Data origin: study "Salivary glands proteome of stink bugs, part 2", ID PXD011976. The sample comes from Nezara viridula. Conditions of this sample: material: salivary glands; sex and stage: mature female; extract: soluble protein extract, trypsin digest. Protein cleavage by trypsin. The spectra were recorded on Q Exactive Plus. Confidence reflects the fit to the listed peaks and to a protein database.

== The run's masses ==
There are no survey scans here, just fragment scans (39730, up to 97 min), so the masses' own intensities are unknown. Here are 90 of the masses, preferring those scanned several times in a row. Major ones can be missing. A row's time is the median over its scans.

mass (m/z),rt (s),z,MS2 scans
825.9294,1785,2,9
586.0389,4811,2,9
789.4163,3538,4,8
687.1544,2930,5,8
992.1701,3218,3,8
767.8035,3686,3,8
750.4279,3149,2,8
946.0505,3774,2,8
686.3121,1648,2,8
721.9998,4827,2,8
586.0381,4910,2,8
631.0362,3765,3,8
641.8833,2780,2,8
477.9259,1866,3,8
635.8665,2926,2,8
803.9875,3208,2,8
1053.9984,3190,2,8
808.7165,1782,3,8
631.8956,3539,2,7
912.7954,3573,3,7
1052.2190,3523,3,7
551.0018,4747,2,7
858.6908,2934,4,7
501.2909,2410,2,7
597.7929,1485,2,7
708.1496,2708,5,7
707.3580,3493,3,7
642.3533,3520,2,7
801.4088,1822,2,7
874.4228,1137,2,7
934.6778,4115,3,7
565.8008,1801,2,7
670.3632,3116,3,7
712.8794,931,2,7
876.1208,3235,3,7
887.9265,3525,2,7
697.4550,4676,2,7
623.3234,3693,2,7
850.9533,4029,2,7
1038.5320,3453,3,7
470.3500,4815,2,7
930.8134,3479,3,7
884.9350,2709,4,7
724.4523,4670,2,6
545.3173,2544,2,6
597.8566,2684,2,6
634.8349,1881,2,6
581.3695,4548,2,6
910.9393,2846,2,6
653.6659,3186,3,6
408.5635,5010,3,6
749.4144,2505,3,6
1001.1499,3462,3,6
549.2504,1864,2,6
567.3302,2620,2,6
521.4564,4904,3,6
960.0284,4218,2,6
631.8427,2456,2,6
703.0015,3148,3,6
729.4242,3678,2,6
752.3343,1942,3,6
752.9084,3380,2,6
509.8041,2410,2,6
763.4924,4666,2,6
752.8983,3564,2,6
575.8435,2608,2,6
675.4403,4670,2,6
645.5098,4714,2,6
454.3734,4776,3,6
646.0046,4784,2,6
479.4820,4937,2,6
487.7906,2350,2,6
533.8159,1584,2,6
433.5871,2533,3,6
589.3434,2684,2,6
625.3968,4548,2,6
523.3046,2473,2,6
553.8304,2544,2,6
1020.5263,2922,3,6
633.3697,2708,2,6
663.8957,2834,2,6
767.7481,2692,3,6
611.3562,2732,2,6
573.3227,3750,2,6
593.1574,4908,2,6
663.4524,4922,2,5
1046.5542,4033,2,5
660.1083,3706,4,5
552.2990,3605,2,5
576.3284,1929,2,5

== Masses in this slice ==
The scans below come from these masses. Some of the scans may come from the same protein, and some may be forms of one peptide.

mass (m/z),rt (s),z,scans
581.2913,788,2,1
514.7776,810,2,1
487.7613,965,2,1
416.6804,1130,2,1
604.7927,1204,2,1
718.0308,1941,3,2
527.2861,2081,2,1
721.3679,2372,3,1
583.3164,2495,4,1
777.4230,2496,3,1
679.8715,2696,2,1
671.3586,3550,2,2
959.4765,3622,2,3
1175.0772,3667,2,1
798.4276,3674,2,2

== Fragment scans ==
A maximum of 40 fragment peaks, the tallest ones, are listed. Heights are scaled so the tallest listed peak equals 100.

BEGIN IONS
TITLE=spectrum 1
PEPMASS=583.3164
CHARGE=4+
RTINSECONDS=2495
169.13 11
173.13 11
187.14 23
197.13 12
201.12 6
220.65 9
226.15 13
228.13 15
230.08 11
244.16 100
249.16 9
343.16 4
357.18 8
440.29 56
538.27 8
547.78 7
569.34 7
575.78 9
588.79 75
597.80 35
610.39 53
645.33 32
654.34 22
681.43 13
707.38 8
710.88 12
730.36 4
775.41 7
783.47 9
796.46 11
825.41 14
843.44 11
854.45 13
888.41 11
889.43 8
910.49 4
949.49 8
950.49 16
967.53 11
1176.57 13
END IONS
Candidates, best first:
1) LNVHEHISYTLLNDAGIPVPK | 99%
Annotation: 169.13 is PV-CO internal; 173.13 is IS-CO internal; 197.13 is PV internal; 201.12 is IS internal; 220.65 is y_4 2+; 226.15 is y_2-H2O; 228.13 is b_2; 230.08 is ND internal; 244.16 is y_2; 343.16 is LND internal; 357.18 is b_6-NH3 2+; 440.29 is y_4; 538.27 is b_9-H2O 2+; 588.79 is b_10-H2O 2+; 597.80 is b_10 2+; 610.39 is y_6; 645.33 is b_11-H2O 2+; 654.34 is b_11 2+; 681.43 is y_7; 710.88 is b_12 2+; 730.36 is b_6; 796.46 is y_8; 825.41 is b_14 2+; 843.44 is b_7; 910.49 is y_9; 1176.57 is b_10-H2O

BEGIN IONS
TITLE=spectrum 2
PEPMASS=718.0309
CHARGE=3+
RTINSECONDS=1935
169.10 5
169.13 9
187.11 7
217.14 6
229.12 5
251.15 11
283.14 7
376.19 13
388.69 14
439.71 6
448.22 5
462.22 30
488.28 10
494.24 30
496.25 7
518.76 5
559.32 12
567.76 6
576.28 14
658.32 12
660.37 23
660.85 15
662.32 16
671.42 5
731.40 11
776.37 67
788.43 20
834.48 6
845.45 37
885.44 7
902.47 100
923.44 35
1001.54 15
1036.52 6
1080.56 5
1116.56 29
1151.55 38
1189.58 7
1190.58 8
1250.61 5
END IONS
Candidates, best first:
1) LHGGEPANFLDVGGGATANQVK | 99%
Annotation: 169.10 is PA internal; 229.12 is LD internal; 251.15 is b_2; 283.14 is PAN internal; 376.19 is FLD internal; 388.69 is b_8 2+; 462.22 is b_9 2+; 488.28 is y_4; 494.24 is b_5; 518.76 is b_10 2+; 559.32 is y_5; 567.76 is b_11-NH3 2+; 576.28 is b_11 2+; 658.32 is PANFLD internal; 660.37 is y_6; 662.32 is b_7; 731.40 is y_7; 776.37 is b_8; 788.43 is y_8; 845.45 is y_9; 885.44 is y_10-NH3; 902.47 is y_10; 923.44 is b_9; 1001.54 is y_11; 1036.52 is b_10; 1116.56 is y_12; 1151.55 is b_11; 1250.61 is b_12

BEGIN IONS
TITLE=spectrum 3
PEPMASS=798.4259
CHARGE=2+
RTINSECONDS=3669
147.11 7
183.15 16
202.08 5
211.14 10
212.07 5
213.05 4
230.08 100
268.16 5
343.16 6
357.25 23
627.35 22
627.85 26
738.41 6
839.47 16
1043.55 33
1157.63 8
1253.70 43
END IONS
Candidates, best first:
1) DNLPLGFTFSFPLK | 99%
Annotation: 147.11 is y_1; 183.15 is LP-CO internal; 202.08 is a_2; 211.14 is LP internal; 212.07 is b_2-H2O; 213.05 is b_2-NH3; 230.08 is b_2; 268.16 is PLG internal; 343.16 is b_3; 357.25 is y_3; 627.35 is y_11 2+; 627.85 is y_11 2+ isotope; 738.41 is y_6; 839.47 is y_7; 1043.55 is y_9; 1253.70 is y_11

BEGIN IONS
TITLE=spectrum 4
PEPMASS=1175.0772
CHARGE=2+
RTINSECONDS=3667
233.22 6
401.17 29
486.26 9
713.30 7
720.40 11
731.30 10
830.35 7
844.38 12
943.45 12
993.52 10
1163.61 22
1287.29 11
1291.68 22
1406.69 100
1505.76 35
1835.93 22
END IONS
Candidates, best first:
1) LDGDIGC(cam)LVN(deam)GAGLAMATMDIIK | 90%
Annotation: 401.17 is b_4; 713.30 is b_7-H2O; 720.40 is y_6; 731.30 is b_7; 844.38 is b_8; 943.45 is b_9; 993.52 is y_9; 1163.61 is y_11; 1291.68 is y_13; 1406.69 is y_14; 1505.76 is y_15; 1835.93 is y_18

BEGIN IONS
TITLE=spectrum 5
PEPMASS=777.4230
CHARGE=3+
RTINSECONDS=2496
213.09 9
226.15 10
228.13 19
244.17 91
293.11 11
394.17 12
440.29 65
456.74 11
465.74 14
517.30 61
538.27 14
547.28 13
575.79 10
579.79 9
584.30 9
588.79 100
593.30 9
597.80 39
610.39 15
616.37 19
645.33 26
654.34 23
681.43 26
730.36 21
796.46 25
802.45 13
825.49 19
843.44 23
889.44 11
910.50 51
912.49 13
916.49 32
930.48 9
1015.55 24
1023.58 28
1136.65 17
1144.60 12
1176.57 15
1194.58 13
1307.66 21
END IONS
The same neutral mass as scan 1, at another charge and at about the same time. Shared peaks include that scan's b_10 2+, b_11 2+, y_2, y_4, y_6, y_7, y_8 and y_9.
Candidates, best first:
1) LNVHEHISYTLLNDAGIPVPK | 99%
Annotation: 226.15 is y_2-H2O; 228.13 is b_2; 244.17 is y_2; 440.29 is y_4; 456.74 is b_8-H2O 2+; 465.74 is b_8 2+; 538.27 is b_9-H2O 2+; 547.28 is b_9 2+; 588.79 is b_10-H2O 2+; 593.30 is b_5; 597.80 is b_10 2+; 610.39 is y_6; 645.33 is b_11-H2O 2+; 654.34 is b_11 2+; 681.43 is y_7; 730.36 is b_6; 796.46 is y_8; 843.44 is b_7; 889.44 is b_16 2+; 910.50 is y_9; 930.48 is b_8; 1023.58 is y_10; 1176.57 is b_10-H2O; 1194.58 is b_10; 1307.66 is b_11

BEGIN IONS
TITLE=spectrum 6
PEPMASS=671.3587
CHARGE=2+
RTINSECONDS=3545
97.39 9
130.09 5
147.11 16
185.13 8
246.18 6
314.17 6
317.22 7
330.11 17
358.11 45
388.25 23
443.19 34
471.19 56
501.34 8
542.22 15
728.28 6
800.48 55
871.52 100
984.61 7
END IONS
Candidates, best first:
1) C(pyrocam)DVIAEGIIAAVK | 70%
Annotation: 130.09 is y_1-NH3; 147.11 is y_1; 185.13 is IA internal; 246.18 is y_2; 317.22 is y_3; 330.11 is a_3; 358.11 is b_3; 388.25 is y_4; 443.19 is a_4; 471.19 is b_4; 501.34 is y_5; 542.22 is b_5; 728.28 is b_7; 800.48 is y_8; 871.52 is y_9; 984.61 is y_10

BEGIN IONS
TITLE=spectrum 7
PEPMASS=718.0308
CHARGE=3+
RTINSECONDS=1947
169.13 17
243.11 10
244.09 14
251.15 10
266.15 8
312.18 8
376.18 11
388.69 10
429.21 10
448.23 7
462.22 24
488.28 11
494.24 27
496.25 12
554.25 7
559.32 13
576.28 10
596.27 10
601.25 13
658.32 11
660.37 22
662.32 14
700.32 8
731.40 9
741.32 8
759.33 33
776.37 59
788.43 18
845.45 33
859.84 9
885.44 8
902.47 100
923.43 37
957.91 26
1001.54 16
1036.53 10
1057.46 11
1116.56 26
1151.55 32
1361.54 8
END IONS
Same precursor as scan 2 and at about the same time. Recurring here: scan 2's y_5, y_6, y_7, y_8, y_9, y_10, y_11 and y_12.
Candidates, best first:
1) LHGGEPANFLDVGGGATANQVK | 99%
Annotation: 243.11 is NQ internal; 244.09 is GGE internal; 251.15 is b_2; 376.18 is FLD internal; 388.69 is b_8 2+; 462.22 is b_9 2+; 488.28 is y_4; 494.24 is b_5; 559.32 is y_5; 576.28 is b_11 2+; 658.32 is PANFLD internal; 660.37 is y_6; 662.32 is b_7; 731.40 is y_7; 776.37 is b_8; 788.43 is y_8; 845.45 is y_9; 885.44 is y_10-NH3; 902.47 is y_10; 923.43 is b_9; 1001.54 is y_11; 1036.53 is b_10; 1116.56 is y_12; 1151.55 is b_11

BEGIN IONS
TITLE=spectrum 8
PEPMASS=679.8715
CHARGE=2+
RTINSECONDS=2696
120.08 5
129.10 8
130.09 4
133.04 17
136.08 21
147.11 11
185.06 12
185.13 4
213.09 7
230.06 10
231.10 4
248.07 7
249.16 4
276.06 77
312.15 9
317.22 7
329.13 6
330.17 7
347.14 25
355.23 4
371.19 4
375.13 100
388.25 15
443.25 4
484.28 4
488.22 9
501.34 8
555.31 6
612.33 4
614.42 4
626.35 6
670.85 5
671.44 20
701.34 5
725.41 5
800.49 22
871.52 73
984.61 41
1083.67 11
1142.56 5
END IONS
Candidates, best first:
1) C(cam)DVIAEGIIAAVK | 99%
Annotation: 129.10 is y_1-H2O; 130.09 is y_1-NH3; 133.04 is a_1; 147.11 is y_1; 185.13 is IA internal; 248.07 is a_2; 276.06 is b_2; 317.22 is y_3; 347.14 is a_3; 355.23 is GIIA internal; 371.19 is IAEG internal; 375.13 is b_3; 388.25 is y_4; 488.22 is b_4; 501.34 is y_5; 614.42 is y_6; 671.44 is y_7; 800.49 is y_8; 871.52 is y_9; 984.61 is y_10; 1083.67 is y_11

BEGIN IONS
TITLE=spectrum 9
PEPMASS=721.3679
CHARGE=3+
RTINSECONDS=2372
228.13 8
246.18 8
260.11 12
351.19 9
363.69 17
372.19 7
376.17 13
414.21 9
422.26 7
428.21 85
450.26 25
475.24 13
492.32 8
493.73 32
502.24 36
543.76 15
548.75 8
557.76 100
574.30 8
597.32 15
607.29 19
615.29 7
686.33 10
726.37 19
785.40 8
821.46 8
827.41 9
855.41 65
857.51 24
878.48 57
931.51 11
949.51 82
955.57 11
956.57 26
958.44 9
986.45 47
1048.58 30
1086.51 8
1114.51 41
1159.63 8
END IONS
Candidates, best first: no peptide assigned

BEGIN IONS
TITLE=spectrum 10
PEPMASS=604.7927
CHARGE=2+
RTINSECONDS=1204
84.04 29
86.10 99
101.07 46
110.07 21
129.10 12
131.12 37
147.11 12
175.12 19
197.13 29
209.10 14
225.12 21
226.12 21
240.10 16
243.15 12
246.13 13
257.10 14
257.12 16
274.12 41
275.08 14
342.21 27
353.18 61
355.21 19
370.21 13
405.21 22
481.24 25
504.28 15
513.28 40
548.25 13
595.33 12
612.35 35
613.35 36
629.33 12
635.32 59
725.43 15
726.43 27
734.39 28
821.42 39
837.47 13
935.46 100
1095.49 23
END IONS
Candidates, best first:
1) IC(cam)NSVMVTER | 99%
Annotation: 84.04 is imm E-H2O; 86.10 is imm L/I; 175.12 is y_1; 246.13 is a_2; 274.12 is b_2; 275.08 is C(cam)N internal; 405.21 is y_3; 504.28 is y_4; 548.25 is y_9 2+; 635.32 is y_5; 734.39 is y_6; 821.42 is y_7; 935.46 is y_8; 1095.49 is y_9

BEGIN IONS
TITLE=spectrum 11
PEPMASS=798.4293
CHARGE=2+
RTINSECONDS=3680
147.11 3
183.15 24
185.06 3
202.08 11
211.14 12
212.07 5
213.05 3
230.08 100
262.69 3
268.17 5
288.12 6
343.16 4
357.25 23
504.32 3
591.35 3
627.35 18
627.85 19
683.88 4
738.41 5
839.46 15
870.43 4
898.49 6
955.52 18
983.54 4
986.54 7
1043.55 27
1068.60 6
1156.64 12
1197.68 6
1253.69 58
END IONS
The same precursor as scan 3 and at about the same time. The peaks in common include scan 3's b_3, y_1, y_3, y_6, y_7, y_9, y_11 and y_11 2+.
Candidates, best first:
1) DNLPLGFTFSFPLK | 99%
Annotation: 147.11 is y_1; 183.15 is LP-CO internal; 202.08 is a_2; 211.14 is LP internal; 212.07 is b_2-H2O; 213.05 is b_2-NH3; 230.08 is b_2; 268.17 is PLG internal; 343.16 is b_3; 357.25 is y_3; 504.32 is y_4; 591.35 is y_5; 627.35 is y_11 2+; 627.85 is y_11 2+ isotope; 738.41 is y_6; 839.46 is y_7; 986.54 is y_8; 1043.55 is y_9; 1156.64 is y_10; 1253.69 is y_11

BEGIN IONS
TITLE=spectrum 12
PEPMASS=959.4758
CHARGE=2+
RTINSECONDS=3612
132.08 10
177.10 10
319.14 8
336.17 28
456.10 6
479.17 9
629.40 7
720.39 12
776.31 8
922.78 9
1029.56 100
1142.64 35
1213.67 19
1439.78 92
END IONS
Candidates, best first:
1) GFNC(cam)PEAIGEDVVELLR | 90%
Annotation: 177.10 is a_2; 319.14 is b_3; 479.17 is b_4; 629.40 is y_5; 720.39 is y_13 2+; 776.31 is b_7; 1029.56 is y_9; 1142.64 is y_10; 1213.67 is y_11; 1439.78 is y_13

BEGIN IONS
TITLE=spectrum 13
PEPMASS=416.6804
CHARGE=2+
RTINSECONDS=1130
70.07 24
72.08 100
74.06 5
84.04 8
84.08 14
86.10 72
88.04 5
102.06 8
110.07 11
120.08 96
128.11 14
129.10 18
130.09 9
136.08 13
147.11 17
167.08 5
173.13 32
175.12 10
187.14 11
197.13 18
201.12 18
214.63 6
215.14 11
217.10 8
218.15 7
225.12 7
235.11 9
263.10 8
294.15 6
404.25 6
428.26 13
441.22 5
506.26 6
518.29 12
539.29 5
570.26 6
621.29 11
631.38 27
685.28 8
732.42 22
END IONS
Candidates, best first: none found

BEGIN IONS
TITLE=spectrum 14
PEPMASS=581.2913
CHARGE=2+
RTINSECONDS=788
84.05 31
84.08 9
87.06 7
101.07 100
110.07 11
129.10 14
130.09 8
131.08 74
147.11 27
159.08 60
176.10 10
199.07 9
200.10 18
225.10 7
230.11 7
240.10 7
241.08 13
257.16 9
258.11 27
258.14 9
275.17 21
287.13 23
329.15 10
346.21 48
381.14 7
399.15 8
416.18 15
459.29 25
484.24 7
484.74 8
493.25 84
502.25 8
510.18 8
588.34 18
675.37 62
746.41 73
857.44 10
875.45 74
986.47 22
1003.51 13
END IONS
Candidates, best first:
1) SAQEASEIAQK | 99%
Annotation: 84.05 is imm E-H2O; 84.08 is imm K-NH3; 101.07 is imm Q; 129.10 is y_1-H2O; 130.09 is y_1-NH3; 131.08 is a_2; 147.11 is y_1; 159.08 is b_2; 200.10 is AQ internal; 230.11 is QE-CO internal; 240.10 is QE-H2O internal; 257.16 is y_2-H2O; 258.11 is QE internal; 258.14 is y_2-NH3; 275.17 is y_2; 287.13 is b_3; 329.15 is AQE internal; 346.21 is y_3; 399.15 is b_4-NH3; 416.18 is b_4; 459.29 is y_4; 493.25 is y_9-H2O 2+; 502.25 is y_9 2+; 588.34 is y_5; 675.37 is y_6; 746.41 is y_7; 857.44 is y_8-H2O; 875.45 is y_8; 986.47 is y_9-NH3; 1003.51 is y_9

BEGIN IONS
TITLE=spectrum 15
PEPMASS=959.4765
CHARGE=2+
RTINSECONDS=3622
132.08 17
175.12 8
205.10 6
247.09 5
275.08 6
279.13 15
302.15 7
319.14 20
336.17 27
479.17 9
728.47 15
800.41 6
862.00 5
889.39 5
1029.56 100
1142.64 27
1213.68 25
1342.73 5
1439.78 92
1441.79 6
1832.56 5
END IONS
Same precursor as scan 12 and at about the same time. The peaks in common include that scan's b_3, b_4, y_9, y_10, y_11 and y_13.
Candidates, best first:
1) GFNC(cam)PEAIGEDVVELLR | 99%
Annotation: 175.12 is y_1; 205.10 is b_2; 247.09 is NC(cam)-CO internal; 275.08 is NC(cam) internal; 319.14 is b_3; 479.17 is b_4; 728.47 is y_6; 800.41 is y_14 2+; 889.39 is b_8; 1029.56 is y_9; 1142.64 is y_10; 1213.68 is y_11; 1342.73 is y_12; 1439.78 is y_13

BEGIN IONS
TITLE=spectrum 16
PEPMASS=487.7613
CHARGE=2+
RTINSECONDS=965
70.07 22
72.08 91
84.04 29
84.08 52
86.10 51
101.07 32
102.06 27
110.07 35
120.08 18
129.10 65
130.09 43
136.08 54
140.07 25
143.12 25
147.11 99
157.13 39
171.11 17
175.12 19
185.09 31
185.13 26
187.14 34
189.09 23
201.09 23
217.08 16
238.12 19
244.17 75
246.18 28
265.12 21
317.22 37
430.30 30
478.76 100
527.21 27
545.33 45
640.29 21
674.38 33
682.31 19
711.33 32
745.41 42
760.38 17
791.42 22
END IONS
Candidates, best first:
1) QTAEDIAVK | 99%
Annotation: 72.08 is imm V; 84.04 is imm E-H2O; 84.08 is imm K-NH3; 86.10 is imm L/I; 101.07 is a_1; 102.06 is imm E; 129.10 is y_1-H2O; 130.09 is y_1-NH3; 143.12 is AV-CO internal; 147.11 is y_1; 157.13 is IA-CO internal; 171.11 is AV internal; 185.13 is IA internal; 201.09 is AE internal; 246.18 is y_2; 317.22 is y_3; 430.30 is y_4; 478.76 is p-H2O 2+; 527.21 is b_5-H2O; 545.33 is y_5; 640.29 is b_6-H2O; 674.38 is y_6; 711.33 is b_7-H2O; 745.41 is y_7

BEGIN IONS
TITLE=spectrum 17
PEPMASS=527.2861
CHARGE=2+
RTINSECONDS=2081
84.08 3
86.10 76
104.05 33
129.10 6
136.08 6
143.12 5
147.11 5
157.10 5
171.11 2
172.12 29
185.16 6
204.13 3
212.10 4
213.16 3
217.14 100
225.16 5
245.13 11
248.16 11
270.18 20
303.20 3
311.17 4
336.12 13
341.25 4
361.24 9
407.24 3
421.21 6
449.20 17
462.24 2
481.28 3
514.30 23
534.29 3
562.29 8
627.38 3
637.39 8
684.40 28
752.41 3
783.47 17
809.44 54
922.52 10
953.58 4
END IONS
Candidates, best first:
1) MIGDYLITK | 99%
Annotation: 84.08 is imm K-NH3; 86.10 is imm L/I; 104.05 is imm M; 129.10 is y_1-H2O; 136.08 is imm Y; 143.12 is IG-CO internal; 147.11 is y_1; 171.11 is IG internal; 217.14 is a_2; 245.13 is b_2; 248.16 is y_2; 336.12 is GDY internal; 361.24 is y_3; 449.20 is IGDY internal; 637.39 is y_5; 752.41 is y_6; 809.44 is y_7; 922.52 is y_8
Apparently also in the isolation window: VGIVGLPNVGK, 2+, precursor 526.83. Ions: 157.10 is b_2; 204.13 is y_2; 270.18 is b_3; 303.20 is y_3; 514.30 is y_5; 627.38 is y_6; 684.40 is y_7; 783.47 is y_8; 953.58 is y_10

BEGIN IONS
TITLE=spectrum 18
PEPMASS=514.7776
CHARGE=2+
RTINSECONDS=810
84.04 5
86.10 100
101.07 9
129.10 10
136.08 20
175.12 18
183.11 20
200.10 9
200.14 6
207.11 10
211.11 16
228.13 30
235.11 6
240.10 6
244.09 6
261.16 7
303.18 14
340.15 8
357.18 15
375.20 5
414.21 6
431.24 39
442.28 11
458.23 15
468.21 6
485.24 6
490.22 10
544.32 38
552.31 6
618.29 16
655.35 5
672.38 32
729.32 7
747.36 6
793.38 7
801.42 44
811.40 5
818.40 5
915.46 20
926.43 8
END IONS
Candidates, best first:
1) LNEQIQQR | 99%
Annotation: 84.04 is imm E-H2O; 86.10 is imm L/I; 101.07 is imm Q; 175.12 is y_1; 200.14 is a_2; 211.11 is b_2-NH3; 228.13 is b_2; 244.09 is NE internal; 303.18 is y_2; 340.15 is b_3-NH3; 357.18 is b_3; 414.21 is y_3-NH3; 431.24 is y_3; 458.23 is y_7 2+; 468.21 is b_4-NH3; 485.24 is b_4; 544.32 is y_4; 655.35 is y_5-NH3; 672.38 is y_5; 801.42 is y_6; 915.46 is y_7

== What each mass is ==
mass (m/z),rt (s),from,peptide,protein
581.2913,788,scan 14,SAQEASEIAQK,"Succinate--CoA ligase [ADP-forming] subunit beta, mitochondrial (A0A9P0HGM9)"
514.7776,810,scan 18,LNEQIQQR,Phosphotransferase (A0A9P0DWY4)
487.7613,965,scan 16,QTAEDIAVK,"Succinate--CoA ligase [ADP-forming] subunit beta, mitochondrial (A0A9P0HGM9)"
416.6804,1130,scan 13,not assigned,-
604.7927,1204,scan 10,IC(cam)NSVMVTER,"Succinate--CoA ligase [ADP-forming] subunit beta, mitochondrial (A0A9P0HGM9)"
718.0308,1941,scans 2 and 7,LHGGEPANFLDVGGGATANQVK,"Succinate--CoA ligase [ADP-forming] subunit beta, mitochondrial (A0A9P0HGM9)"
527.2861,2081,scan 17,MIGDYLITK,"Succinate--CoA ligase [ADP-forming] subunit beta, mitochondrial (A0A9P0HGM9)"
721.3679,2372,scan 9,not assigned,-
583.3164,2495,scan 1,LNVHEHISYTLLNDAGIPVPK,"Succinate--CoA ligase [ADP-forming] subunit beta, mitochondrial (A0A9P0HGM9)"
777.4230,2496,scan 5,LNVHEHISYTLLNDAGIPVPK,"Succinate--CoA ligase [ADP-forming] subunit beta, mitochondrial (A0A9P0HGM9)"
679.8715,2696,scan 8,C(cam)DVIAEGIIAAVK,"Succinate--CoA ligase [ADP-forming] subunit beta, mitochondrial (A0A9P0HGM9)"
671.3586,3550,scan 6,C(pyrocam)DVIAEGIIAAVK (uncertain),"Succinate--CoA ligase [ADP-forming] subunit beta, mitochondrial (A0A9P0HGM9), if the peptide is right"
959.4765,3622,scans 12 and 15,GFNC(cam)PEAIGEDVVELLR,Phosphotransferase (A0A9P0DWY4)
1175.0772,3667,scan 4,LDGDIGC(cam)LVN(deam)GAGLAMATMDIIK,"Succinate--CoA ligase [ADP-forming] subunit beta, mitochondrial (A0A9P0HGM9)"
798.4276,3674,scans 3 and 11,DNLPLGFTFSFPLK,Phosphotransferase (A0A9P0DWY4)

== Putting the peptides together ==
- Scans 1, 2, 4, 5, 7, 8, 10, 14, 16 and 17: 8 peptides of Succinate--CoA ligase [ADP-forming] subunit beta, mitochondrial (NEZAVI_LOCUS10557, A0A9P0HGM9). These scans cover residues 40-60, 66-76, 122-130, 138-147, 204-212, 300-344 and 370-382 of its 449 residues. Scan 6 may belong here too.
- Scans 3, 11, 12, 15 and 18: 3 peptides of Phosphotransferase (NEZAVI_LOCUS926, A0A9P0DWY4). These scans cover residues 160-173, 188-204 and 340-347 of its 475 residues.